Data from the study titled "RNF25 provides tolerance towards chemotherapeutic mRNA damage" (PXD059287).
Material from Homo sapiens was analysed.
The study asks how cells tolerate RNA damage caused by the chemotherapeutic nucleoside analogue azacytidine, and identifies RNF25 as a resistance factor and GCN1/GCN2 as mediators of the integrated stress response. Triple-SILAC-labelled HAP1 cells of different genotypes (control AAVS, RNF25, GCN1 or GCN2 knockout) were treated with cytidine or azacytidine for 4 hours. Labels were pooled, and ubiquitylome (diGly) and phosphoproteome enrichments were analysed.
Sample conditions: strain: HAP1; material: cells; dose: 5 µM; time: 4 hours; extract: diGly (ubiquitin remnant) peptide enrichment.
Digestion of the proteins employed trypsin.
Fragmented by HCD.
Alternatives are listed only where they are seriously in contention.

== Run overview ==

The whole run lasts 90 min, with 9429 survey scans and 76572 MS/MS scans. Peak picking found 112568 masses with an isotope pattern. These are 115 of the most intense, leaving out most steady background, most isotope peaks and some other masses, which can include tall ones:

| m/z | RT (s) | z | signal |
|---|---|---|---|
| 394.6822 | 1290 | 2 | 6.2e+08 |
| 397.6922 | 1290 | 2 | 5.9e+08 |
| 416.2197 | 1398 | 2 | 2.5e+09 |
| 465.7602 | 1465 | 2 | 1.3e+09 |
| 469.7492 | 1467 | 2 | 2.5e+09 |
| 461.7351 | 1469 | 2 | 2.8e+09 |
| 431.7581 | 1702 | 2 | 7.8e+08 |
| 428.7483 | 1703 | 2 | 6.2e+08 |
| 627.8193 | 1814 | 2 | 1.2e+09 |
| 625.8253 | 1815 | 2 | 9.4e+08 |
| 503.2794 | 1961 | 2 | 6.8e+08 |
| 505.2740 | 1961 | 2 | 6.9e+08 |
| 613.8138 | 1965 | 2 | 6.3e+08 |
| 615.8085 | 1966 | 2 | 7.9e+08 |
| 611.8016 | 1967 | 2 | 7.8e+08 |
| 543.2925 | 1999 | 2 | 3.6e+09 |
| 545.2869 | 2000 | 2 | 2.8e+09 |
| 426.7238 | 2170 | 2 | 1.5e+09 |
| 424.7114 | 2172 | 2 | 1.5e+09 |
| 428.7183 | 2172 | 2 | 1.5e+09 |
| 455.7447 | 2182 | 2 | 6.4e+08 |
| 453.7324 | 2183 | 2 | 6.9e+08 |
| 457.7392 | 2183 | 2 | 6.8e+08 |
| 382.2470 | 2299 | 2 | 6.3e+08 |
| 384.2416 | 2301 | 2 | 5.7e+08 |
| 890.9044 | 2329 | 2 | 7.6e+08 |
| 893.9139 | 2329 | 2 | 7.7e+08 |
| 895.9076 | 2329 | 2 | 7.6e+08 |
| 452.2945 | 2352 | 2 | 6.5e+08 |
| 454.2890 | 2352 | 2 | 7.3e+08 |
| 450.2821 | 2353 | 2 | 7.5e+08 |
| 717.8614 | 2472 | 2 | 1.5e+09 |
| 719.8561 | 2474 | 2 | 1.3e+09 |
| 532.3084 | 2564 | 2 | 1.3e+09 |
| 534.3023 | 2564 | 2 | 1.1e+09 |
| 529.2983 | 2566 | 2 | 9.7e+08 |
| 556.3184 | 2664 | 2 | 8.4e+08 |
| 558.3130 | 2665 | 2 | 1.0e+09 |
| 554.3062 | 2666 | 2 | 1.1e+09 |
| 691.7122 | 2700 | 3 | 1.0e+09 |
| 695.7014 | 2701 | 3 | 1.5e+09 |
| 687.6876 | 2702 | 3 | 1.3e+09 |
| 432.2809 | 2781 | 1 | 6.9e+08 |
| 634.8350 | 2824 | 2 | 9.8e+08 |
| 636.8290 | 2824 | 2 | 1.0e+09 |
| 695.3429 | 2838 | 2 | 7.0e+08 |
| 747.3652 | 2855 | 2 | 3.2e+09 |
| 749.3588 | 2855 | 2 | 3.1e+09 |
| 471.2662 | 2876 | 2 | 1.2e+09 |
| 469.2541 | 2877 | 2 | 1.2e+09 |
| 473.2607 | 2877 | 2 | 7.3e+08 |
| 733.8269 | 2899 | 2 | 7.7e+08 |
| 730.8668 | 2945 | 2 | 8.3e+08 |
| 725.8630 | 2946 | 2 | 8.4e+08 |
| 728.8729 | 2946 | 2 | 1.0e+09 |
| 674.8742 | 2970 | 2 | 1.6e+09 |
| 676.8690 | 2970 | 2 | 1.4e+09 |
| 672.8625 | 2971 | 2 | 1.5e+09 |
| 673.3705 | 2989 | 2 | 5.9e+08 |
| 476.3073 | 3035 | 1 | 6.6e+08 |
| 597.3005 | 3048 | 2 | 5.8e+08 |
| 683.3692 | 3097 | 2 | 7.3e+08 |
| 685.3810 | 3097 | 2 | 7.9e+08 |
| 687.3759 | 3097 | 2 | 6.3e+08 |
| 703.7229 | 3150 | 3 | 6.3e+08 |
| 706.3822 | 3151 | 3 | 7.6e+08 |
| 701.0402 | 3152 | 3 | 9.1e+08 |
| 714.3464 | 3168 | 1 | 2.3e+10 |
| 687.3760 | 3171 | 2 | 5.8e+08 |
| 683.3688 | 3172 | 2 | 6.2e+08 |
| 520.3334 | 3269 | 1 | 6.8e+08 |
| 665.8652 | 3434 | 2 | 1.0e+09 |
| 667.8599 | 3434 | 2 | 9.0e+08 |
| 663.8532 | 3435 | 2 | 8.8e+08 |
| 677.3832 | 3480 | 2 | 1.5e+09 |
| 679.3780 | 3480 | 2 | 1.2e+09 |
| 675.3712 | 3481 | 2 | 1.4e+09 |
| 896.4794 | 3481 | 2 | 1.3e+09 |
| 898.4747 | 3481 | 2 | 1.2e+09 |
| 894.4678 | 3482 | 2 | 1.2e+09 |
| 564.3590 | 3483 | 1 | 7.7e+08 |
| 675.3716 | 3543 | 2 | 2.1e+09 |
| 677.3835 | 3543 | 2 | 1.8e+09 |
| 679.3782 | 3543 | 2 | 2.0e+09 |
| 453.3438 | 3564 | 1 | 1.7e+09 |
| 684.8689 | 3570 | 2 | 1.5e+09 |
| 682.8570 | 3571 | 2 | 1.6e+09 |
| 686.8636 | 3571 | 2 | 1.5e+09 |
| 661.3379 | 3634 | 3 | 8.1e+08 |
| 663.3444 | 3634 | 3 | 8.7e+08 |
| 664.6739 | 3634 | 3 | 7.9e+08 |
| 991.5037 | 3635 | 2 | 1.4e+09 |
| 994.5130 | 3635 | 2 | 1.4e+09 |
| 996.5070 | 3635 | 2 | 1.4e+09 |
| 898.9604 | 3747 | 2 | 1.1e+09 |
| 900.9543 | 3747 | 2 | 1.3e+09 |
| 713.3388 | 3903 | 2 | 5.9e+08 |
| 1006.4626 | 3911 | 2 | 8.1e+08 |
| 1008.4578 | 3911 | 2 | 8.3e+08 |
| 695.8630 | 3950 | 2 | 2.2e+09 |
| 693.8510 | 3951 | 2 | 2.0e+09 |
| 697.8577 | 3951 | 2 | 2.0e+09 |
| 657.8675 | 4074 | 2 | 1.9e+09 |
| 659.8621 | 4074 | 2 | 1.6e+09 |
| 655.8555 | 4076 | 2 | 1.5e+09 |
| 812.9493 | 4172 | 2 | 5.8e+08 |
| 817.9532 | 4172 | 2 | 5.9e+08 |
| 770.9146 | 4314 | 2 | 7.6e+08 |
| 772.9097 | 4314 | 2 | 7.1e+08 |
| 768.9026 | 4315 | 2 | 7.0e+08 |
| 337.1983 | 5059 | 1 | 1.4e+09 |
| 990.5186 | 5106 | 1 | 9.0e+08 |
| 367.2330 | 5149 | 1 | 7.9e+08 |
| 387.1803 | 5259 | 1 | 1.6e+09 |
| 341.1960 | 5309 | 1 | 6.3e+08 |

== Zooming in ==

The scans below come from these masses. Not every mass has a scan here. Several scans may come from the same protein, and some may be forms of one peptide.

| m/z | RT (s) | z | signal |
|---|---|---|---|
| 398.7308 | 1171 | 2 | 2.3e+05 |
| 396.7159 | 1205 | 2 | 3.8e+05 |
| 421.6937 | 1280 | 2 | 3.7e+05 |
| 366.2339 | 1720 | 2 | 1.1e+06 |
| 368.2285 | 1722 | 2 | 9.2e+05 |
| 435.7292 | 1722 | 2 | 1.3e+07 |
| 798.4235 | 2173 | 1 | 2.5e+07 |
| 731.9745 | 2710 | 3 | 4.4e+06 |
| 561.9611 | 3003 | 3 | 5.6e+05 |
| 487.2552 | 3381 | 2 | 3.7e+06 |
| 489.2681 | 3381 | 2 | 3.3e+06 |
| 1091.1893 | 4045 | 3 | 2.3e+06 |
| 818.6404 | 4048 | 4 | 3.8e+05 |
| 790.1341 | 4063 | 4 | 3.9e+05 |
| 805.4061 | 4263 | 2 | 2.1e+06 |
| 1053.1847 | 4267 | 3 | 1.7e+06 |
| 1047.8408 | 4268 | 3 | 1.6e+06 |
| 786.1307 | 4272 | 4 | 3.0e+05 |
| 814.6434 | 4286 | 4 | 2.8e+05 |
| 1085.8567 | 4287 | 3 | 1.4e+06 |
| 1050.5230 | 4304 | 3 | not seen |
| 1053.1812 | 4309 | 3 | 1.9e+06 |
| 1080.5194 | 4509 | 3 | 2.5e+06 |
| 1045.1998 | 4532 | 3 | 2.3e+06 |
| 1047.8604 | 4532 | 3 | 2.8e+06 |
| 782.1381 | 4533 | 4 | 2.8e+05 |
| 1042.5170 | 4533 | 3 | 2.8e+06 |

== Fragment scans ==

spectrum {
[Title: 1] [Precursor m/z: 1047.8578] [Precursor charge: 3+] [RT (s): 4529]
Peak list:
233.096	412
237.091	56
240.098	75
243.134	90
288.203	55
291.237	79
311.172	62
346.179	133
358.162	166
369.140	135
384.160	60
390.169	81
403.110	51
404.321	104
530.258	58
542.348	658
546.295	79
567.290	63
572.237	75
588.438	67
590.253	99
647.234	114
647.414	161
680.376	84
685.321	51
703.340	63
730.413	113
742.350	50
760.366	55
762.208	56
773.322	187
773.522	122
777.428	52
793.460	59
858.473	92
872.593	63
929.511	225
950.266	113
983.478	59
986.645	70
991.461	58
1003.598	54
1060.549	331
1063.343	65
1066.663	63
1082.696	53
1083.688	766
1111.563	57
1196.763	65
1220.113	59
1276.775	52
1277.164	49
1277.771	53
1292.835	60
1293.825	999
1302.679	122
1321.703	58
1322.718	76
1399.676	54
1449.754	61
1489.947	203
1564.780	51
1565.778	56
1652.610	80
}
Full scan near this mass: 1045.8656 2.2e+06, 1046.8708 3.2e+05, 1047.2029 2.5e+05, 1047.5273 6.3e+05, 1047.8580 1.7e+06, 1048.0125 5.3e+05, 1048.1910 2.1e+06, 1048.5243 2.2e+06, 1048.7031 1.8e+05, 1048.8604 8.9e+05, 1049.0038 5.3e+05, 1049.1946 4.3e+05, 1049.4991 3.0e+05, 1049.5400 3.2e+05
Candidate sequences:
1. TMLEDLGMDDEGDDDPVPLPNVNAAILK(+8)K(+8) (prob. 0.90)
Assigned peaks:
ion	m/z
y2	291.237
y3	404.321
y5	588.438
y7	773.522
y8	872.593
y9	986.645
y10	1083.688
y10++	542.348
y11	1196.763
y12	1293.825
y12++	647.414
y14	1489.947
y23++	1220.113
b2	233.096
b3	346.179
b5	590.253
b6	703.340
b7	760.366
b15	1652.610
y10-NH3	1066.663
b5-H2O	572.237
b6-H2O	685.321
b7-H2O	742.350
int(LE)	243.134
int(PNV)	311.172
int(LED)	358.162
int(GDDD)	403.110
int(PNVNAA)	567.290

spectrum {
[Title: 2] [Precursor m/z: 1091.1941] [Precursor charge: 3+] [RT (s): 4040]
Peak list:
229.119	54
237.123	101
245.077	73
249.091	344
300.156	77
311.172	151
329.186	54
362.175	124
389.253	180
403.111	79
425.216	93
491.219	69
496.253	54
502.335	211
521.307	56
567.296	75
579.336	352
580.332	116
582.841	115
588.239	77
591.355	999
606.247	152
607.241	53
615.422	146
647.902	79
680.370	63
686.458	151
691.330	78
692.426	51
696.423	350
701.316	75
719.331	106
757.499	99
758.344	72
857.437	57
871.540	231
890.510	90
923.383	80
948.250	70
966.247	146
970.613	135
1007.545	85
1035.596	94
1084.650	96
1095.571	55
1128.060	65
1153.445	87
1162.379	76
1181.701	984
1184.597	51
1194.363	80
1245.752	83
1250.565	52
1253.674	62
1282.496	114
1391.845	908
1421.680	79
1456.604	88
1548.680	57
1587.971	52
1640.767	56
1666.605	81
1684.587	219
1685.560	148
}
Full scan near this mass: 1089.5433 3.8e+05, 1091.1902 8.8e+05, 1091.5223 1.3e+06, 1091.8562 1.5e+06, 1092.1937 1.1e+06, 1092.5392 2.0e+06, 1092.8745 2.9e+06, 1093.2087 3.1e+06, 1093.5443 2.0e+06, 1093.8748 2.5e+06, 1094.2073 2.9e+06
Candidate sequences:
1. TM(ox)LEDLGM(ox)DDEGDDDPVPLPNVNAAILK(gg)K (prob. 0.90)
Assigned peaks:
ion	m/z
y2	389.253
y3	502.335
y4	615.422
y5	686.458
y6	757.499
y7	871.540
y8	970.613
y9	1084.650
y10	1181.701
y10++	591.355
y11++	647.902
y12	1391.845
y12++	696.423
y14	1587.971
b2	249.091
b3	362.175
b4	491.219
b5	606.247
b6	719.331
b8	923.383
b10	1153.445
b11	1282.496
b15	1684.587
y10-NH3++	582.841
b5-H2O	588.239
b6-H2O	701.316
b7-H2O	758.344
b15-H2O	1666.605
int(DL)	229.119
int(ED)	245.077
int(PNV)	311.172
int(GDDD)	403.111
int(PNVN)	425.216
int(PNVNA)	496.253
int(PLPNV)	521.307

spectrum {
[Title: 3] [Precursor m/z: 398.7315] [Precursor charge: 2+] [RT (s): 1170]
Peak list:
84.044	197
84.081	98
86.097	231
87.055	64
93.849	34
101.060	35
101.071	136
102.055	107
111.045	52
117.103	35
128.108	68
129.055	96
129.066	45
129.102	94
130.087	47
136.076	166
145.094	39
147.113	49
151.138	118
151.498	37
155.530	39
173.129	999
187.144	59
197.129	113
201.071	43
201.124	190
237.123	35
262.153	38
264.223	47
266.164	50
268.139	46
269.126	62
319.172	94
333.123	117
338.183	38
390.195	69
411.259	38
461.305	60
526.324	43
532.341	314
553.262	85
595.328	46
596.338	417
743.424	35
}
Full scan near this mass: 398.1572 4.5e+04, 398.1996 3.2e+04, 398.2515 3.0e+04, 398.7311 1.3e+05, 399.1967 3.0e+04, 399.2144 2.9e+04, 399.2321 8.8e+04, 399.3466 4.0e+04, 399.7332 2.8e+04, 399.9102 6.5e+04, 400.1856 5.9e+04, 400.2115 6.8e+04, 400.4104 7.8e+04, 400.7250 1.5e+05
Candidate sequences:
1. TVANM(ox)IK(+4) (prob. 0.98)
Assigned peaks:
ion	m/z
y1	151.138
y2	264.223
y3	411.259
y5	596.338
b2	201.124
y4-CH4SO	461.305
y5-CH4SO	532.341
a2	173.129
int(ANM(ox))	333.123
imm(L/I)	86.097
imm(N)	87.055

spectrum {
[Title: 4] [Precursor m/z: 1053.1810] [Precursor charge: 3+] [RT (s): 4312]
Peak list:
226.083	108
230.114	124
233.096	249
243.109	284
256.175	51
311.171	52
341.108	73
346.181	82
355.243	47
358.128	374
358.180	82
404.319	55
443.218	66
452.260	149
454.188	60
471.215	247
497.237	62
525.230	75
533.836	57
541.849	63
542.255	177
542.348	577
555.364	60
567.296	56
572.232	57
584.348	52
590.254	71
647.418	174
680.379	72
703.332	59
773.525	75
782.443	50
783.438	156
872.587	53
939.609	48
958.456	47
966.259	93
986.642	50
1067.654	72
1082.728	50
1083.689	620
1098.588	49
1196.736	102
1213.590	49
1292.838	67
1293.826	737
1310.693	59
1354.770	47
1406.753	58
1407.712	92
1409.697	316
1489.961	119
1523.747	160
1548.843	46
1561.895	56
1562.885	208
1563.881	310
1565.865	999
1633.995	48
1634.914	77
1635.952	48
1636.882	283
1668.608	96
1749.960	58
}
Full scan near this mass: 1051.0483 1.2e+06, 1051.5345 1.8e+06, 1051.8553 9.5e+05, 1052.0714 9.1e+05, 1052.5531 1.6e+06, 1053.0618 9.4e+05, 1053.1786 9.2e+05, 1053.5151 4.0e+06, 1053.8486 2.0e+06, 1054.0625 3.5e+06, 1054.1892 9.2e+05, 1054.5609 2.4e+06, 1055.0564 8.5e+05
Compared with scan 1, the neutral mass is about 15.97 Da heavier. The peaks in common include scan 1's y7, y8, y9, y10, y10++, y12, y12++ and y14. Moved by the same mass: that scan's b15 to 1668.608.
Candidate sequences:
1. TMLEDLGM(ox)DDEGDDDPVPLPNVNAAILK(+8)K(+8) (prob. 0.90)
Assigned peaks:
ion	m/z
y3	404.319
y7	773.525
y8	872.587
y9	986.642
y10	1083.689
y10++	542.348
y12	1293.826
y12++	647.418
y14	1489.961
b2	233.096
b3	346.181
b5	590.254
b6	703.332
b15	1668.608
y10-NH3++	533.836
b5-H2O	572.232
int(PNV)	311.171

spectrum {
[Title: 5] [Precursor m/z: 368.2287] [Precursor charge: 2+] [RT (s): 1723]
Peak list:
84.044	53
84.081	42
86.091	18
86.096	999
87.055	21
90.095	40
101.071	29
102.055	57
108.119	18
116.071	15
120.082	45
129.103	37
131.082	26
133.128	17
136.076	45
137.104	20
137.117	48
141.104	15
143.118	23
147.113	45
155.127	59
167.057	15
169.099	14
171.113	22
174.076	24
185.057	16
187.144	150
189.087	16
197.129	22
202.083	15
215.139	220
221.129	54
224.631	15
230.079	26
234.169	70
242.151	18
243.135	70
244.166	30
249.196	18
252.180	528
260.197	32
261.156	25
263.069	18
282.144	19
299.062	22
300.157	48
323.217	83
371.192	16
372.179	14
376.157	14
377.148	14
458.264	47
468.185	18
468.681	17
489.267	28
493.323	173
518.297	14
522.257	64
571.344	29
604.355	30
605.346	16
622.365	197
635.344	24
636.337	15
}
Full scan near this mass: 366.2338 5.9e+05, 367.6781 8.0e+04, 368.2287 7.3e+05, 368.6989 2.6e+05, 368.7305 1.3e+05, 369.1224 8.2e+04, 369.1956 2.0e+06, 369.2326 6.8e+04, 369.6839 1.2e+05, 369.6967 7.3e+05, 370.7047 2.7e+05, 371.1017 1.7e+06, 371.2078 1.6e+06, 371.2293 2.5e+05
Candidate sequences:
1. IEGLAPK(+8) (prob. 0.99)
Assigned peaks:
ion	m/z
y1	155.127
y2	252.180
y3	323.217
y5	493.323
y6	622.365
b2	243.135
b3	300.157
y1-H2O	137.117
y2-H2O	234.169
y6-H2O	604.355
b3-H2O	282.144
a2	215.139
int(AP-CO)	141.104
int(GL-CO)	143.118
int(AP)	169.099
int(GL)	171.113
int(GLA)	242.151
int(EGLA)	371.192
imm(E-H2O)	84.044
imm(L/I)	86.096
imm(E)	102.055

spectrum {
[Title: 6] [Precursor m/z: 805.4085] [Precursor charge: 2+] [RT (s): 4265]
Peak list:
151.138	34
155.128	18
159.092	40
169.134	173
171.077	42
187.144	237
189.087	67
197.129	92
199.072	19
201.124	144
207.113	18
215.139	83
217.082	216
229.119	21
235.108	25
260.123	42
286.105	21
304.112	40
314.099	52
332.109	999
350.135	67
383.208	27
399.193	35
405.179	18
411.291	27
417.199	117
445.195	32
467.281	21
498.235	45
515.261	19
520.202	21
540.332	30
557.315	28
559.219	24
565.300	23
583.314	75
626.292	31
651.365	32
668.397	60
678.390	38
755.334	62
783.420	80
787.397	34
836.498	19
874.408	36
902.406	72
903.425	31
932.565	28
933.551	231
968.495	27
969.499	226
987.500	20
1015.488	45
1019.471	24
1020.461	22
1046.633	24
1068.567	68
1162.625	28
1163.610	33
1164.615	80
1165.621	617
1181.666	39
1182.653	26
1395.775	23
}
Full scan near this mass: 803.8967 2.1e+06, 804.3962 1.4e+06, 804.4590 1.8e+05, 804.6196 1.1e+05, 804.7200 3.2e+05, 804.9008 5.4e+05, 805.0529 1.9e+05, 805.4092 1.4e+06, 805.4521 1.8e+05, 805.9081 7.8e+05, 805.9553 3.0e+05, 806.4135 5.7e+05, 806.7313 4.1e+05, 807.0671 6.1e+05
Candidate sequences:
1. TDDIPVWDQEFLK(+4) (prob. 0.99)
Assigned peaks:
ion	m/z
y1	151.138
y3	411.291
y4	540.332
y5	668.397
y6	783.420
y7	969.499
y8	1068.567
y9	1165.621
y9++	583.314
b2	217.082
b3	332.109
b4	445.195
y5-NH3	651.365
y6-H2O++	383.208
b2-H2O	199.072
b3-H2O	314.099
a2	189.087
a3	304.112
a4	417.199
int(PV-CO)	169.134
int(PV)	197.129
int(DI-CO)	201.124
int(DI)	229.119
int(QEF)	405.179
int(PVWD)	498.235
int(DQEF)	520.202
int(WDQE)	559.219
int(PVWDQ)	626.292
int(PVWDQE)	755.334
imm(W)	159.092

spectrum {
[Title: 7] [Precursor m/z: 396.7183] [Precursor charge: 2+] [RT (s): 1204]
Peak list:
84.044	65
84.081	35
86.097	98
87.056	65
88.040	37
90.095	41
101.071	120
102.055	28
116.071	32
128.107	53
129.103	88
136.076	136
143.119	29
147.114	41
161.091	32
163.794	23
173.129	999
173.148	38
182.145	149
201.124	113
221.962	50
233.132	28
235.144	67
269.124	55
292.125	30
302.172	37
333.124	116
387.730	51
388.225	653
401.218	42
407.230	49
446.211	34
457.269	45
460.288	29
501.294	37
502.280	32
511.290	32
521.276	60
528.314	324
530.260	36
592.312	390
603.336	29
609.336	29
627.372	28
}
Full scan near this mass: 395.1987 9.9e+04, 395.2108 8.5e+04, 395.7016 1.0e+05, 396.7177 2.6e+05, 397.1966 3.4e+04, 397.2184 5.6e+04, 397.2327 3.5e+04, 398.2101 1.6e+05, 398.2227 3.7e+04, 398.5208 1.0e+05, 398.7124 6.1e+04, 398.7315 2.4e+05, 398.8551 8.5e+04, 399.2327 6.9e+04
Relative to scan 3, the neutral mass is about 4.03 Da lighter. Recurring here: scan 3's b2. Shifted by that mass: scan 3's y1 to 147.114, y3 to 407.230, y5 to 592.312.
Candidate sequences:
1. TVANM(ox)IK (prob. 0.60)
Assigned peaks:
ion	m/z
y1	147.114
y3	407.230
y4	521.276
y5	592.312
b2	201.124
y1-H2O	129.103
y5-CH4SO	528.314
a2	173.129
int(ANM(ox))	333.124
int(ANM(ox)I)	446.211
imm(K-NH3)	84.081
imm(L/I)	86.097
imm(N)	87.056

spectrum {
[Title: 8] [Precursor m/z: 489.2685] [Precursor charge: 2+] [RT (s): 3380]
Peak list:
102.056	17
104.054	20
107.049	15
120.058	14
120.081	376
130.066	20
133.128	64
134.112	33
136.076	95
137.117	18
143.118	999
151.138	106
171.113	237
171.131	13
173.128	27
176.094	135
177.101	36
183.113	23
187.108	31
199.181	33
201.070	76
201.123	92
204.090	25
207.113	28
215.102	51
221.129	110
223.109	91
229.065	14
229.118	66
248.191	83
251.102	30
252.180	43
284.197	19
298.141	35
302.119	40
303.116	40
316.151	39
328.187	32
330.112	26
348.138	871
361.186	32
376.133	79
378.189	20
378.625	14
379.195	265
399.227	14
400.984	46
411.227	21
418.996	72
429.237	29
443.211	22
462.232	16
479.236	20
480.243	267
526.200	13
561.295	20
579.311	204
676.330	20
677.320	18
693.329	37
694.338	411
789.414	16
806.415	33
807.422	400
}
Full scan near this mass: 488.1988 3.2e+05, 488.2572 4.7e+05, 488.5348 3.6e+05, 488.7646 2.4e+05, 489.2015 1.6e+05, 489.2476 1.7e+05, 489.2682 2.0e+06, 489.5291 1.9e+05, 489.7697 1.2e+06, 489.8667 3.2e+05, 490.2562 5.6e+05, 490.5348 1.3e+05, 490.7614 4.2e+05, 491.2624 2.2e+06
Candidate sequences:
1. GLLDVTC[+125.0477]K[+4.0251] (prob. 0.90)
Assigned peaks:
ion	m/z
y1	151.138
y2	379.195
y3	480.243
y4	579.311
y5	694.338
y6	807.422
b2	171.113
b3	284.197
b4	399.227
y1-H2O	133.128
y1-NH3	134.112
y2-H2O	361.186
y3-H2O	462.232
y4-H2O	561.295
y5-H2O	676.330
y6-H2O	789.414
a2	143.118
int(VT-CO)	173.128
int(VT-H2O)	183.113
int(DV-CO)	187.108
int(VT)	201.123
int(DV)	215.102
int(LD)	229.118
int(DVT-H2O)	298.141
int(TC[+125.0477]-CO)	302.119
int(DVT)	316.151
int(LDV)	328.187
int(TC[+125.0477])	330.112
int(LDVT)	429.237

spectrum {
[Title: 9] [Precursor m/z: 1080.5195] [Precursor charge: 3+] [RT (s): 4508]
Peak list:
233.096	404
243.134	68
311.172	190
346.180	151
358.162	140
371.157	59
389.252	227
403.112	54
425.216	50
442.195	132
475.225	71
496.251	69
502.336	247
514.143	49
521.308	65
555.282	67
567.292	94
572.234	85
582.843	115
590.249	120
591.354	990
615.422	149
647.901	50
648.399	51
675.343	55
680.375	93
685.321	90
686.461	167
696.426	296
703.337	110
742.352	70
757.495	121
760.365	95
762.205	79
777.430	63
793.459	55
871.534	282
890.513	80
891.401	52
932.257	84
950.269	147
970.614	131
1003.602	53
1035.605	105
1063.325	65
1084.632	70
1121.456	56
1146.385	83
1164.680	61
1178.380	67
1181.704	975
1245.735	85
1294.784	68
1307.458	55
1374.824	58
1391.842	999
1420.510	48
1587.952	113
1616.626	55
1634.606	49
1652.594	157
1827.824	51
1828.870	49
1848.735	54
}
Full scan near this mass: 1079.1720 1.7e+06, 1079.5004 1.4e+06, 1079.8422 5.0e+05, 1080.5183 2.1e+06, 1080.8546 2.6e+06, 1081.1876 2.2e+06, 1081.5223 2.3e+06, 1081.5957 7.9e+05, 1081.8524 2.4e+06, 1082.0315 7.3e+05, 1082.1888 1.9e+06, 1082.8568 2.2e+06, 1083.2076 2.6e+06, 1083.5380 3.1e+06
Relative to scan 2, this peptide measures about 32.02 Da lighter. Shared peaks include that scan's y8, y9, y10, y10++, y11++, y12, y12++ and y14. Moved by the same mass: that scan's b15 to 1652.594.
Candidate sequences:
1. TMLEDLGMDDEGDDDPVPLPNVNAAILK(gg)K (prob. 0.99)
Assigned peaks:
ion	m/z
y2	389.252
y3	502.336
y4	615.422
y5	686.461
y6	757.495
y7	871.534
y8	970.614
y9	1084.632
y10	1181.704
y10++	591.354
y11	1294.784
y11++	647.901
y12	1391.842
y12++	696.426
y14	1587.952
b2	233.096
b3	346.180
b4	475.225
b5	590.249
b6	703.337
b7	760.365
b8	891.401
b10	1121.456
b15	1652.594
b17	1848.735
y10-NH3	1164.680
y10-NH3++	582.843
y12-NH3	1374.824
b5-H2O	572.234
b6-H2O	685.321
b7-H2O	742.352
b15-H2O	1634.606
a6	675.343
int(LE)	243.134
int(PNV)	311.172
int(LED)	358.162
int(GDDD)	403.112
int(PNVN)	425.216
int(PNVNA)	496.251
int(PLPNV)	521.308
int(PNVNAA)	567.292
y11++ isotope	648.399

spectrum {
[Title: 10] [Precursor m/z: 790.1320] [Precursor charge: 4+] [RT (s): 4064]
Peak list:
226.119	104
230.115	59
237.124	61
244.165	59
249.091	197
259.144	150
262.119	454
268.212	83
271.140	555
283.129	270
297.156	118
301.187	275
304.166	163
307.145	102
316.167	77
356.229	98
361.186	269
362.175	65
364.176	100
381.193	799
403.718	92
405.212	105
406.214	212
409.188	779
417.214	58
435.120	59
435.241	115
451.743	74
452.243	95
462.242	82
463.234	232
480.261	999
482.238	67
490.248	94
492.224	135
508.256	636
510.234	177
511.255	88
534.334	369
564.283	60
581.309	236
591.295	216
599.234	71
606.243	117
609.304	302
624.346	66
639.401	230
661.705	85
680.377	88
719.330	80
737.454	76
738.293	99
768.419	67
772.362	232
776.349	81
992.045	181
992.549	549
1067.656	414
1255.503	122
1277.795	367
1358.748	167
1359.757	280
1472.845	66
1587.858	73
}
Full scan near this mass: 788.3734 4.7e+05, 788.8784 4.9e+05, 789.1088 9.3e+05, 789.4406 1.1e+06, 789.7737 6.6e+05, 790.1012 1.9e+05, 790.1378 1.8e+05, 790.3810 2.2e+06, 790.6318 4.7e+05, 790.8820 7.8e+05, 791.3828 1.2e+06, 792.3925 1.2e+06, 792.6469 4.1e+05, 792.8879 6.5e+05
Compared with scan 2, this peptide measures about 114.06 Da lighter. Shared peaks include that scan's b2, b3, b5 and b6. Moved by the same mass, divided by the ion's charge: that scan's y10 to 1067.656, y10++ to 534.334, y12 to 1277.795, y12++ to 639.401.
Candidate sequences:
1. TM(ox)LEDLGM(ox)DDEGDDDPVPLPNVNAAILKK (prob. 0.90)
Assigned peaks:
ion	m/z
y10	1067.656
y10++	534.334
y12	1277.795
y12++	639.401
y14++	737.454
b2	249.091
b3	362.175
b5	606.243
b6	719.330
b7	776.349

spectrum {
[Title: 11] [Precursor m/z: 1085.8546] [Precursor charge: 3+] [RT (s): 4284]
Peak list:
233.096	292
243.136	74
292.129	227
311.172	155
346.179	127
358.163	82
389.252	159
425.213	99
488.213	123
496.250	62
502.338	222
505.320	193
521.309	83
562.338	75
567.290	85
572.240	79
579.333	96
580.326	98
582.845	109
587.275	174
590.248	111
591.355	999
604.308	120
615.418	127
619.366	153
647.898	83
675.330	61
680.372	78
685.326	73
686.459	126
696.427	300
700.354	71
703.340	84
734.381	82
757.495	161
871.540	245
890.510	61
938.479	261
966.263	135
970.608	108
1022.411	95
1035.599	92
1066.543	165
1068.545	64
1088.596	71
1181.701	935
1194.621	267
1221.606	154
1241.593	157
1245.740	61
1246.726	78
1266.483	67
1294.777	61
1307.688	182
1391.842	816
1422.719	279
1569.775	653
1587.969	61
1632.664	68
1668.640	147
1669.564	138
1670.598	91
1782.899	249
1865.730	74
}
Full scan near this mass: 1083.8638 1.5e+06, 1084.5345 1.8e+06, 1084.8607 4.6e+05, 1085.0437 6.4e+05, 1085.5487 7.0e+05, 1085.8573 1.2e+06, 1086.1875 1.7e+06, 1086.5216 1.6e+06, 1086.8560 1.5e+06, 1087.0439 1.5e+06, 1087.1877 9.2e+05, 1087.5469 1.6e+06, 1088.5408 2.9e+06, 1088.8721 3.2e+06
Relative to scan 2, the neutral mass is about 16.02 Da lighter. Shared peaks include scan 2's y7, y8, y10, y10++, y11++, y12, y12++ and y14. Moved by the same mass: that scan's b11 to 1266.483.
Candidate sequences:
1. TMLEDLGM(ox)DDEGDDDPVPLPNVNAAILK(gg)K (prob. 0.98)
Assigned peaks:
ion	m/z
y2	389.252
y3	502.338
y4	615.418
y5	686.459
y6	757.495
y7	871.540
y8	970.608
y10	1181.701
y10++	591.355
y11	1294.777
y11++	647.898
y12	1391.842
y12++	696.427
y14	1587.969
b2	233.096
b3	346.179
b5	590.248
b6	703.340
b9	1022.411
b11	1266.483
y10-NH3++	582.845
b5-H2O	572.240
b6-H2O	685.326
int(LE)	243.136
int(PNV)	311.172
int(LED)	358.163
int(PNVN)	425.213
int(PNVNA)	496.250
int(PLPNV)	521.309
int(PNVNAA)	567.290

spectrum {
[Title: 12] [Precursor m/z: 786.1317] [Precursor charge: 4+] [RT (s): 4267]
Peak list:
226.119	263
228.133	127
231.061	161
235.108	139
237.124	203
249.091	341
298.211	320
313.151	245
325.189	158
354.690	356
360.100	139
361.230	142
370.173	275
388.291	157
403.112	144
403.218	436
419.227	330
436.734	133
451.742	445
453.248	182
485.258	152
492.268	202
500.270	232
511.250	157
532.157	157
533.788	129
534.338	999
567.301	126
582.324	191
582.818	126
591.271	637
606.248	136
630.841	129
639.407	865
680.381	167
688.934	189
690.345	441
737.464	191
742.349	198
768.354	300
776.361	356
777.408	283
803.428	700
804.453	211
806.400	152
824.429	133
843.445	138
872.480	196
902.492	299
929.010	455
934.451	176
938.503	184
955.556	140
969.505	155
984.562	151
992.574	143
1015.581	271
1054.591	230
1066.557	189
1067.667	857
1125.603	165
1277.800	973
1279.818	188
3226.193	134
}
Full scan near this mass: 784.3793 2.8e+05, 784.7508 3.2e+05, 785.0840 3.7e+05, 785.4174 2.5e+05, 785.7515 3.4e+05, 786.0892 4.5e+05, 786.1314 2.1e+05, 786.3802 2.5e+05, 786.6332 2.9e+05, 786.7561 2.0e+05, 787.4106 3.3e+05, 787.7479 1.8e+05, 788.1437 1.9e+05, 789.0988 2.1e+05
Compared with scan 10, this peptide measures about 16.00 Da lighter. Shared peaks include that scan's b2, b5, b7, y10, y10++, y12, y12++ and y14++.
Candidate sequences:
1. TM(ox)LEDLGMDDEGDDDPVPLPNVNAAILKK (prob. 0.90)
Assigned peaks:
ion	m/z
y3	388.291
y10	1067.667
y10++	534.338
y12	1277.800
y12++	639.407
y13++	688.934
y14++	737.464
y18++	938.503
b2	249.091
b5	606.248
b7	776.361
int(AIL)	298.211
int(LPN)	325.189
int(GDDD)	403.112

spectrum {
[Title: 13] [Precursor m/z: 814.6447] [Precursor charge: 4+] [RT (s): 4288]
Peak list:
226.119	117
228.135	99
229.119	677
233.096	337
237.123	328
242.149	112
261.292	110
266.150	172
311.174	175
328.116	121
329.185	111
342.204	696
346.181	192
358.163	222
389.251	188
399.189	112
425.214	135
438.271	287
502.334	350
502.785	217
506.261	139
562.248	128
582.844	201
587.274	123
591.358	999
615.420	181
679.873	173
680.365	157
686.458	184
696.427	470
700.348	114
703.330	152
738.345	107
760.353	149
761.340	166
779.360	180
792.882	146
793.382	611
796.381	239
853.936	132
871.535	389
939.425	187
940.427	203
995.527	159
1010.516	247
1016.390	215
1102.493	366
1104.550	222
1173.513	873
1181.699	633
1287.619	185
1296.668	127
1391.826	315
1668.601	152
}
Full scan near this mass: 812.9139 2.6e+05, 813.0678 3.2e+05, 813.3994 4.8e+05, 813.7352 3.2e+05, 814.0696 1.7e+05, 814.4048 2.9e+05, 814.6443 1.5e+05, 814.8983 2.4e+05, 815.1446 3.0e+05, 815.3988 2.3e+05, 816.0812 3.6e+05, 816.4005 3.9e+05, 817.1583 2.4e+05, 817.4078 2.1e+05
Same neutral mass as scan 11, in a different charge state and at about the same time. The peaks in common include scan 11's y3, y4, y5, y7, y10, y10++, y12 and y12++.
Candidate sequences:
1. TMLEDLGM(ox)DDEGDDDPVPLPNVNAAILK(gg)K (prob. 0.90)
Assigned peaks:
ion	m/z
y2	389.251
y3	502.334
y4	615.420
y5	686.458
y7	871.535
y10	1181.699
y10++	591.358
y12	1391.826
y12++	696.427
y18++	995.527
b2	233.096
b3	346.181
b6	703.330
b7	760.353
b15	1668.601
y10-NH3++	582.844
int(PNV)	311.174
int(DDP)	328.116
int(LED)	358.163
int(PNVN)	425.214

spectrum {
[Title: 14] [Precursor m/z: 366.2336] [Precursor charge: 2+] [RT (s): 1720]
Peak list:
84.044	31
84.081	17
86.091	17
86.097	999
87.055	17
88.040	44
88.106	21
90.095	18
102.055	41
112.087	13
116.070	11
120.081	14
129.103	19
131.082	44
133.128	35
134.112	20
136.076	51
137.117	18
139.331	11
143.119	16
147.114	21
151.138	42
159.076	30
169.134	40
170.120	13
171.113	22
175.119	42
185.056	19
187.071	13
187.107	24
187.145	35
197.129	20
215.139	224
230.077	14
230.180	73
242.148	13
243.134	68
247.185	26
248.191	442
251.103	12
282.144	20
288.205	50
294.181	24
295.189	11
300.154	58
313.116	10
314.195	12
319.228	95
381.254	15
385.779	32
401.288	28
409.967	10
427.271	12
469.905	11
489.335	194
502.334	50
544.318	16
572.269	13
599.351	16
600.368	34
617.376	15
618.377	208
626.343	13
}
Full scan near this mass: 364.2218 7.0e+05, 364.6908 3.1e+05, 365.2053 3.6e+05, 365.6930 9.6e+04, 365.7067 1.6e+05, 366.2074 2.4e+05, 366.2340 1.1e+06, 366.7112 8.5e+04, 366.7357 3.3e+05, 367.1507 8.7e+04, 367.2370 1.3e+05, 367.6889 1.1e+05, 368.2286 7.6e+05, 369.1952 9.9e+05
Compared with scan 5, this peptide measures about 3.99 Da lighter. Recurring here: scan 5's b2 and b3. Shifted by that mass: scan 5's y1 to 151.138, y2 to 248.191, y3 to 319.228, y5 to 489.335, y6 to 618.377.
Candidate sequences:
1. IEGLAPK(+4) (prob. 0.99)
Assigned peaks:
ion	m/z
y1	151.138
y2	248.191
y3	319.228
y5	489.335
y6	618.377
b2	243.134
b3	300.154
y1-H2O	133.128
y1-NH3	134.112
y2-H2O	230.180
y6-H2O	600.368
b3-H2O	282.144
a2	215.139
int(GL-CO)	143.119
int(EG-CO)	159.076
int(GL)	171.113
int(EG)	187.071
int(GLA)	242.148
imm(E-H2O)	84.044
imm(L/I)	86.097
imm(E)	102.055

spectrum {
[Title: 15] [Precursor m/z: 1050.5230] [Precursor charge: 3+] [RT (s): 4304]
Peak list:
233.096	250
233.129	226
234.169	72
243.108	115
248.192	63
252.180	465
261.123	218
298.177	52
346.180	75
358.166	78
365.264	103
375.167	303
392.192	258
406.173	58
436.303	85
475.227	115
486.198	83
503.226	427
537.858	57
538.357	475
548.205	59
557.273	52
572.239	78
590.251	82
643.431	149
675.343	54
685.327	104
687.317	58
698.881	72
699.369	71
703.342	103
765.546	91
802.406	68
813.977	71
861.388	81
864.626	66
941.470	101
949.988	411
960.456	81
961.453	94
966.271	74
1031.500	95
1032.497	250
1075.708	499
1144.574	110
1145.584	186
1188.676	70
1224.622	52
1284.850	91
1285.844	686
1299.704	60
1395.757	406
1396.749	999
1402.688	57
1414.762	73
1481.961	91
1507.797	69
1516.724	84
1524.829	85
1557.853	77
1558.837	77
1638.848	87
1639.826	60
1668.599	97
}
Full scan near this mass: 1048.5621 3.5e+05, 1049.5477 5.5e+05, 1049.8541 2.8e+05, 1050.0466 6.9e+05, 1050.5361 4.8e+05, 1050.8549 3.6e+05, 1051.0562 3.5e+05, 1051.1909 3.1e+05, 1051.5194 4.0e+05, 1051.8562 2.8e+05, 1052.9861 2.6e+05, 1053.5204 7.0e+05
Compared with scan 12, the neutral mass is about 8.05 Da heavier. Moved by the same mass, divided by the ion's charge: scan 12's y10 to 1075.708, y10++ to 538.357, y12 to 1285.844, y12++ to 643.431.
Candidate sequences:
1. TMLEDLGM(ox)DDEGDDDPVPLPNVNAAILK(+4)K(+4) (prob. 0.90)
Assigned peaks:
ion	m/z
y7	765.546
y8	864.626
y10	1075.708
y10++	538.357
y12	1285.844
y12++	643.431
y14	1481.961
y26++	1402.688
b2	233.096
b3	346.180
b4	475.227
b5	590.251
b6	703.342
b15	1668.599
b5-H2O	572.239
b6-H2O	685.327
a6	675.343

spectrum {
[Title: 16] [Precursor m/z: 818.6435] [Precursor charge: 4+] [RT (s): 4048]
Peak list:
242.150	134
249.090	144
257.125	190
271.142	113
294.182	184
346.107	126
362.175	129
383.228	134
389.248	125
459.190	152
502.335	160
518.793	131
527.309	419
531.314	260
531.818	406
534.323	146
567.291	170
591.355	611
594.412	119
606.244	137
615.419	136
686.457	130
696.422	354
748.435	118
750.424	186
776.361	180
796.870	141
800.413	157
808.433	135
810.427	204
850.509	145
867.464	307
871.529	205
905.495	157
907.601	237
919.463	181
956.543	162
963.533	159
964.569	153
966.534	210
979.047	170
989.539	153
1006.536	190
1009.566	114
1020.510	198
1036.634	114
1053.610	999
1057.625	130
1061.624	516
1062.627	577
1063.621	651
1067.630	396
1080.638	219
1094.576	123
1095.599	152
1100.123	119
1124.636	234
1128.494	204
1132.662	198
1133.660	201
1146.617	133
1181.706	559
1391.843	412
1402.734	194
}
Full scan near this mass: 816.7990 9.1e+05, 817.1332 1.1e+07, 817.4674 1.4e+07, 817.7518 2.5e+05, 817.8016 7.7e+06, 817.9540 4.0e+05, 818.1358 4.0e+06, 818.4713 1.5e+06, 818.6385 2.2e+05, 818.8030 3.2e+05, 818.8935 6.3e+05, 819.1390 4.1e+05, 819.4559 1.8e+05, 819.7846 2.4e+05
Same neutral mass as scan 2, in a different charge state and at about the same time. The peaks in common include scan 2's y3, y4, y5, y7, y10, y10++, y12 and y12++.
Candidate sequences:
1. TM(ox)LEDLGM(ox)DDEGDDDPVPLPNVNAAILK(gg)K (prob. 0.85)
Assigned peaks:
ion	m/z
y2	389.248
y3	502.335
y4	615.419
y5	686.457
y7	871.529
y10	1181.706
y10++	591.355
y12	1391.843
y12++	696.422
b2	249.090
b3	362.175
b5	606.244
y9-NH3	1067.630
int(NAA)	257.125
int(PVP)	294.182
int(PNVNAA)	567.291

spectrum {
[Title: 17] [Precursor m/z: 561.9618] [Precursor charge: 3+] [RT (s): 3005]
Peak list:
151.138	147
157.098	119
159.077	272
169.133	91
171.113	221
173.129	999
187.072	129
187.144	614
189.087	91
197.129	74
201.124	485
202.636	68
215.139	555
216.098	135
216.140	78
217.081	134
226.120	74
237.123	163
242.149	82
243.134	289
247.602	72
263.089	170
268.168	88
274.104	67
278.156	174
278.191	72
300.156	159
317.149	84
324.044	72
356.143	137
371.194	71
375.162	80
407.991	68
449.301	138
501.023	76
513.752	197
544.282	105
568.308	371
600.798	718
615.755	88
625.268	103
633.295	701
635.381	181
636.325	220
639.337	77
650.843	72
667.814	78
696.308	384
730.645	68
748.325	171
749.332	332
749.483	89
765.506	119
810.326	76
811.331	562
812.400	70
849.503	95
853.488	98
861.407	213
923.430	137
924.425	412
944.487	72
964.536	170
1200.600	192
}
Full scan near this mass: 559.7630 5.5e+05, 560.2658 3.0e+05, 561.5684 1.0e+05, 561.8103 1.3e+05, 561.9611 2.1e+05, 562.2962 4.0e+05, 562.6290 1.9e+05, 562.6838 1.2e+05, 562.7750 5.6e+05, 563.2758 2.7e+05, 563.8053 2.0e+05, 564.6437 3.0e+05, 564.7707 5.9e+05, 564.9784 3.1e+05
Against scan 5, this peptide measures about 948.42 Da heavier. Shared peaks include scan 5's b2 and b3. Moved by the same mass: scan 5's y2 to 1200.600 (y9 here).
Candidate sequences:
1. IEGLAPK(gg)LDPEEMK (prob. 0.99)
Assigned peaks:
ion	m/z
y2	278.156
y5	633.295
y5++	317.149
y6	748.325
y7	861.407
y9	1200.600
y9++	600.798
y10++	636.325
b2	243.134
b3	300.156
b11++	639.337
a2	215.139
int(GLA)	242.149
int(EGLA)	371.194
int(PK(gg)LD)	568.308
a2 isotope	216.140

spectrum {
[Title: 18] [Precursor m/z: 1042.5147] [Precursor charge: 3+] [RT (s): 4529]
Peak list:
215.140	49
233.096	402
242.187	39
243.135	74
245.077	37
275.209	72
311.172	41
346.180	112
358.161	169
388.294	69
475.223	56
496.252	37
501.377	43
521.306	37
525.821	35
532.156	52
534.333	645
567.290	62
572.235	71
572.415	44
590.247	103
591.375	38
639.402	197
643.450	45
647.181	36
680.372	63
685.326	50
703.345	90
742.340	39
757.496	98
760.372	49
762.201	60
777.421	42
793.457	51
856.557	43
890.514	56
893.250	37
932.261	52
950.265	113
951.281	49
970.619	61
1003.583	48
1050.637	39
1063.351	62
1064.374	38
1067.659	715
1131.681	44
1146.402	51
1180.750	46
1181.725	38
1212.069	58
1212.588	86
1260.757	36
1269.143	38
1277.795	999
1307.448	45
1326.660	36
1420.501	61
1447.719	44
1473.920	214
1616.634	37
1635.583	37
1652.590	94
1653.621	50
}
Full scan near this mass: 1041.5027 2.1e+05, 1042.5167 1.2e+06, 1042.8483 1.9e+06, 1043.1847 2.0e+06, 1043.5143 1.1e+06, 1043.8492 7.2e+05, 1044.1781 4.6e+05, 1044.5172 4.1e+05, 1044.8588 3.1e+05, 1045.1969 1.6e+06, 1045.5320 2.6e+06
Relative to scan 12, the neutral mass is about 15.98 Da lighter. Recurring here: that scan's y3, y10, y10++, y12 and y12++.
Candidate sequences:
1. TMLEDLGMDDEGDDDPVPLPNVNAAILKK (prob. 0.90)
Assigned peaks:
ion	m/z
y2	275.209
y3	388.294
y4	501.377
y5	572.415
y6	643.450
y7	757.496
y8	856.557
y10	1067.659
y10++	534.333
y11	1180.750
y12	1277.795
y12++	639.402
y14	1473.920
b2	233.096
b3	346.180
b4	475.223
b5	590.247
b15	1652.590
y10-NH3	1050.637
y10-NH3++	525.821
y12-NH3	1260.757
b5-H2O	572.235
b6-H2O	685.326
b7-H2O	742.340
int(LE-CO)	215.140
int(LK)	242.187
int(LE)	243.135
int(ED)	245.077
int(PNV)	311.172
int(LED)	358.161
int(PNVNA)	496.252
int(PLPNV)	521.306
int(PNVNAA)	567.290

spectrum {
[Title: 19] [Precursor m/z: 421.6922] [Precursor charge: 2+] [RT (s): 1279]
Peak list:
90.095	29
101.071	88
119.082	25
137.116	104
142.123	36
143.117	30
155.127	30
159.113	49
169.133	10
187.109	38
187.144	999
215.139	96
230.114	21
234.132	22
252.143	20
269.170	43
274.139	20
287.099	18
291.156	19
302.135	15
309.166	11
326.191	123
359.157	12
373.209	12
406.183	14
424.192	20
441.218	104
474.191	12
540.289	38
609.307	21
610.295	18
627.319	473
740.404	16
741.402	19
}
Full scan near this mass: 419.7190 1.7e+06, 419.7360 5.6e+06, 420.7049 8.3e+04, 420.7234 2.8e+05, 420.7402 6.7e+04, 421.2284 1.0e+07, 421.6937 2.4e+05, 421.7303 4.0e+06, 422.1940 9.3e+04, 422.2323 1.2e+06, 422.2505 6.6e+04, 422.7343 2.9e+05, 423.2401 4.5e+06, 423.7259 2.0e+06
Candidate sequences: no reliable match

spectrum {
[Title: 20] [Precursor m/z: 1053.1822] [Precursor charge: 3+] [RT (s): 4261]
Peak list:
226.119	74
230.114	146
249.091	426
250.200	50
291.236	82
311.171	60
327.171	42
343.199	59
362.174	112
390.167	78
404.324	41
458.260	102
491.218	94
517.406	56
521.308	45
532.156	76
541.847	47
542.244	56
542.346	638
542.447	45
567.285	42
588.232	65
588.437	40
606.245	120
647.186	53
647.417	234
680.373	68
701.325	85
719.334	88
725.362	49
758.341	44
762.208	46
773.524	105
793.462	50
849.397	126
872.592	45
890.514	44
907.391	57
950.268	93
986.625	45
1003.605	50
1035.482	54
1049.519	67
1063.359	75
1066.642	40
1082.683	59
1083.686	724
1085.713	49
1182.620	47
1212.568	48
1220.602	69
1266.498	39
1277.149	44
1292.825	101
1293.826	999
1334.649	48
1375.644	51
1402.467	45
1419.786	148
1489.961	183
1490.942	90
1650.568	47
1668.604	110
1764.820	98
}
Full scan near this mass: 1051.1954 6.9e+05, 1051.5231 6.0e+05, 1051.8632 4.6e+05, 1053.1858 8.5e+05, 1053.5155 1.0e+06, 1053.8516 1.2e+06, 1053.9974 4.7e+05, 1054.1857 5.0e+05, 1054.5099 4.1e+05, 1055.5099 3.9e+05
The same precursor as scan 4. A modification may sit on another residue here, which would move the fragments between the two sites. Shared peaks include scan 4's y7, y8, y9, y10, y10++, y12, y12++ and y14.
Candidate sequences:
1. TM(ox)LEDLGMDDEGDDDPVPLPNVNAAILK(+8)K(+8) (prob. 0.99)
Assigned peaks:
ion	m/z
y2	291.236
y3	404.324
y4	517.406
y5	588.437
y7	773.524
y8	872.592
y9	986.625
y10	1083.686
y10++	542.346
y12	1293.826
y12++	647.417
y14	1489.961
b2	249.091
b3	362.174
b4	491.218
b5	606.245
b6	719.334
b8	907.391
b11	1266.498
b15	1668.604
b5-CH4SO	542.244
b5-H2O	588.232
b6-H2O	701.325
b7-H2O	758.341
b15-H2O	1650.568
int(LK(+8))	250.200
int(PNV)	311.171
int(PLPNV)	521.308

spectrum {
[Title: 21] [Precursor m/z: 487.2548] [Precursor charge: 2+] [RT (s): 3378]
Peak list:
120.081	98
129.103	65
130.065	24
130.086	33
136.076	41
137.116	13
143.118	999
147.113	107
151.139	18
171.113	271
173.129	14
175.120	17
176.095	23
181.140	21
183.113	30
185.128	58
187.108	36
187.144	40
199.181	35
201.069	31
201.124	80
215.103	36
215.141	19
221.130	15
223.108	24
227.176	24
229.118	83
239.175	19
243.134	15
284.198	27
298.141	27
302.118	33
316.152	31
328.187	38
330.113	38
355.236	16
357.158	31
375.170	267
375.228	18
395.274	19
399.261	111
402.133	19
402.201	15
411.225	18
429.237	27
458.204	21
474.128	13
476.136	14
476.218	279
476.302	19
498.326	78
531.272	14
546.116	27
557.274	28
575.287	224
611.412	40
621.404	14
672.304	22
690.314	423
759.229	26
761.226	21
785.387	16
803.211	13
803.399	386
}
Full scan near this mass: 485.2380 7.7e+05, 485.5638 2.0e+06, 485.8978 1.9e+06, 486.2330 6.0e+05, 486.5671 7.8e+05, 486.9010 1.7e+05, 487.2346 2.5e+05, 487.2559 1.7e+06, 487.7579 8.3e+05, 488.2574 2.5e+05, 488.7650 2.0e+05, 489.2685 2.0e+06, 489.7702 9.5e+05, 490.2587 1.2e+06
Compared with scan 8, the neutral mass is about 4.03 Da lighter. The peaks in common include scan 8's b2 and b3. Moved by the same mass: scan 8's y1 to 147.113, y2 to 375.170, y3 to 476.218, y4 to 575.287, y5 to 690.314.
Candidate sequences:
1. GLLDVTC[+125.0477]K (prob. 0.90)
Assigned peaks:
ion	m/z
y1	147.113
y2	375.170
y3	476.218
y4	575.287
y5	690.314
y6	803.399
y6++	402.201
b2	171.113
b3	284.198
y1-H2O	129.103
y1-NH3	130.086
y2-H2O	357.158
y3-H2O	458.204
y4-H2O	557.274
y5-H2O	672.304
y6-H2O	785.387
a2	143.118
int(VT-CO)	173.129
int(VT-H2O)	183.113
int(DV-CO)	187.108
int(LL-CO)	199.181
int(VT)	201.124
int(DV)	215.103
int(LL)	227.176
int(LD)	229.118
int(DVT-H2O)	298.141
int(TC[+125.0477]-CO)	302.118
int(DVT)	316.152
int(LDV)	328.187
int(TC[+125.0477])	330.113
int(LDVT)	429.237

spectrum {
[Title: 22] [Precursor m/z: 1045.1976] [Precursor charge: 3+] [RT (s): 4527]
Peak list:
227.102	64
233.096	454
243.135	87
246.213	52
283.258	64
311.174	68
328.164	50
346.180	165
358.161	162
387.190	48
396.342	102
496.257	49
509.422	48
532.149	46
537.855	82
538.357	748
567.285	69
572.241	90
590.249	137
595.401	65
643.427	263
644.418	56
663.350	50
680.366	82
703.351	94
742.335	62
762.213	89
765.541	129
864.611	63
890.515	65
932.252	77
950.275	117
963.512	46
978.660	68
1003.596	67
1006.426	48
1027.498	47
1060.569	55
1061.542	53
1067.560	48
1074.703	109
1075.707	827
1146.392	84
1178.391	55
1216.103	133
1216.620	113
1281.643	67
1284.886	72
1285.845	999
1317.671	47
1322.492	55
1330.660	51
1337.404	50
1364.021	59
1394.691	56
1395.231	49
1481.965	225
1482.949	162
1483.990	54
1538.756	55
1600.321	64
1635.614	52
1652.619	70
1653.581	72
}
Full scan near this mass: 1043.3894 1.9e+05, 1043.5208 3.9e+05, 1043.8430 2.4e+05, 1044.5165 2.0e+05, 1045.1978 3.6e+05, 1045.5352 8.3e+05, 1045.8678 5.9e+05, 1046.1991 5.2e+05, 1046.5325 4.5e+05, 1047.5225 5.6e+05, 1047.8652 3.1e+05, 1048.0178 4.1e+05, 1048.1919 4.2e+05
Relative to scan 18, this peptide measures about 8.05 Da heavier. Shared peaks include scan 18's b2, b3 and b5. Moved by the same mass: that scan's y2 to 283.258, y3 to 396.342, y4 to 509.422, y7 to 765.541, y8 to 864.611.
Candidate sequences:
1. TMLEDLGMDDEGDDDPVPLPNVNAAILK(+4)K(+4) (prob. 0.90)
Assigned peaks:
ion	m/z
y2	283.258
y3	396.342
y4	509.422
y7	765.541
y8	864.611
y9	978.660
y10	1075.707
y10++	538.357
y12	1285.845
y12++	643.427
y14	1481.965
y26++	1394.691
b2	233.096
b3	346.180
b5	590.249
b9	1006.426
b5-H2O	572.241
int(LE)	243.135
int(LK(+4))	246.213
int(PNV)	311.174
int(NVN)	328.164
int(LED)	358.161
int(PNVNAA)	567.285

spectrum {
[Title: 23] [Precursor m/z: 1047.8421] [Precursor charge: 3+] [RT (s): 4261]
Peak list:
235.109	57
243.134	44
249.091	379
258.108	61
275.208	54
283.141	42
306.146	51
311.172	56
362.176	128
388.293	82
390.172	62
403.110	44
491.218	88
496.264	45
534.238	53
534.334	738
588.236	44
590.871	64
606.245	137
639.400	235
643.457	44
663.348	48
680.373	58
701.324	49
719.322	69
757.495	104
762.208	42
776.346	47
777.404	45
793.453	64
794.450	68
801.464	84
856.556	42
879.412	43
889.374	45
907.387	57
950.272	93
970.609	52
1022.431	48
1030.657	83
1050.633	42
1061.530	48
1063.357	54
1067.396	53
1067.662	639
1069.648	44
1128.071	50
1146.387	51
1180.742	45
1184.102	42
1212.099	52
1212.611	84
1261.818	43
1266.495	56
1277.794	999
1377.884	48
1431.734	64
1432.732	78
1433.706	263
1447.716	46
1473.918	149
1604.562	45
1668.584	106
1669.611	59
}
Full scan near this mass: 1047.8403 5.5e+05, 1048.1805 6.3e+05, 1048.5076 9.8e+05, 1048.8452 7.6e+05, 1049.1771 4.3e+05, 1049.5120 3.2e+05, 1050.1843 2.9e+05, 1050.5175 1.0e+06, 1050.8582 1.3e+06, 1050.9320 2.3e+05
Same neutral mass as scan 12, at another charge and at about the same time. The peaks in common include scan 12's b2, b5, b7, y3, y10, y10++, y12 and y12++.
Candidate sequences:
1. TM(ox)LEDLGMDDEGDDDPVPLPNVNAAILKK (prob. 0.99)
Assigned peaks:
ion	m/z
y2	275.208
y3	388.293
y6	643.457
y7	757.495
y8	856.556
y9	970.609
y10	1067.662
y10++	534.334
y11	1180.742
y11++	590.871
y12	1277.794
y12++	639.400
y14	1473.918
y23++	1212.099
b2	249.091
b3	362.176
b4	491.218
b5	606.245
b6	719.322
b7	776.346
b8	907.387
b9	1022.431
b11	1266.495
b15	1668.584
y10-NH3	1050.633
b5-H2O	588.236
b6-H2O	701.324
b8-H2O	889.374
int(LE)	243.134
int(PNV)	311.172
int(M(ox)LE)	390.172
int(GDDD)	403.110
y23++ isotope	1212.611

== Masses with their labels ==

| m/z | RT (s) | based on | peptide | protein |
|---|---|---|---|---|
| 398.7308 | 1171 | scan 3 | TVANM(ox)IK(+4) | SKP1 |
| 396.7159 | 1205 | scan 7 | TVANM(ox)IK (uncertain) | SKP1, if the peptide is right |
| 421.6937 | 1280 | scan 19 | unlabelled | - |
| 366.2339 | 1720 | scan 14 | IEGLAPK(+4) | TOMM5 |
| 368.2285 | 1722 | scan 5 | IEGLAPK(+8) | TOMM5 |
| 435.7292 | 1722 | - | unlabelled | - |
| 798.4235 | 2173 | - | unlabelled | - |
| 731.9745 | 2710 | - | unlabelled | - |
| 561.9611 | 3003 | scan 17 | IEGLAPK(gg)LDPEEMK | TOMM5 |
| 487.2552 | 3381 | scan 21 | GLLDVTC[+125.0477]K | SKP1 |
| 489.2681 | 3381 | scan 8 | GLLDVTC[+125.0477]K[+4.0251] | SKP1 |
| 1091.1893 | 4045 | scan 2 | TM(ox)LEDLGM(ox)DDEGDDDPVPLPNVNAAILK(gg)K | SKP1 |
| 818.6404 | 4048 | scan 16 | TM(ox)LEDLGM(ox)DDEGDDDPVPLPNVNAAILK(gg)K | SKP1 |
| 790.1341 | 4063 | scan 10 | TM(ox)LEDLGM(ox)DDEGDDDPVPLPNVNAAILKK | SKP1 |
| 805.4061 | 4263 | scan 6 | TDDIPVWDQEFLK(+4) | SKP1 |
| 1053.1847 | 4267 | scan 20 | TM(ox)LEDLGMDDEGDDDPVPLPNVNAAILK(+8)K(+8) | SKP1 |
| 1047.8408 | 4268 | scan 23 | TM(ox)LEDLGMDDEGDDDPVPLPNVNAAILKK | SKP1 |
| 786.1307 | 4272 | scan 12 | TM(ox)LEDLGMDDEGDDDPVPLPNVNAAILKK | SKP1 |
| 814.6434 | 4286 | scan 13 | TMLEDLGM(ox)DDEGDDDPVPLPNVNAAILK(gg)K | SKP1 |
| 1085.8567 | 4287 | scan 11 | TMLEDLGM(ox)DDEGDDDPVPLPNVNAAILK(gg)K | SKP1 |
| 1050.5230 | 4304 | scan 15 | TMLEDLGM(ox)DDEGDDDPVPLPNVNAAILK(+4)K(+4) | SKP1 |
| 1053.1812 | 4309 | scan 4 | TMLEDLGM(ox)DDEGDDDPVPLPNVNAAILK(+8)K(+8) | SKP1 |
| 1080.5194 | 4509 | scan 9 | TMLEDLGMDDEGDDDPVPLPNVNAAILK(gg)K | SKP1 |
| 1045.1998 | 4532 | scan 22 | TMLEDLGMDDEGDDDPVPLPNVNAAILK(+4)K(+4) | SKP1 |
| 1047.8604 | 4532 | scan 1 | TMLEDLGMDDEGDDDPVPLPNVNAAILK(+8)K(+8) | SKP1 |
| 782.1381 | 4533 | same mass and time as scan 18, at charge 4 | TMLEDLGMDDEGDDDPVPLPNVNAAILKK | SKP1 |
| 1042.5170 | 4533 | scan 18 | TMLEDLGMDDEGDDDPVPLPNVNAAILKK | SKP1 |

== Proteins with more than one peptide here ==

- Scans 1, 2, 3, 4, 6, 8, 9, 10, 11, 12, 13, 15, 16, 18, 20, 21, 22 and 23: 4 peptides of S-phase kinase-associated protein 1 (SKP1, P63208). These scans cover residues 29-57, 82-94 and 114-128 of its 163 residues. Scan 7 may belong here too.
- Scans 5, 14 and 17: 2 peptides of Mitochondrial import receptor subunit TOM5 homolog (TOMM5, Q8N4H5). These scans cover residues 4-17 of its 51 residues.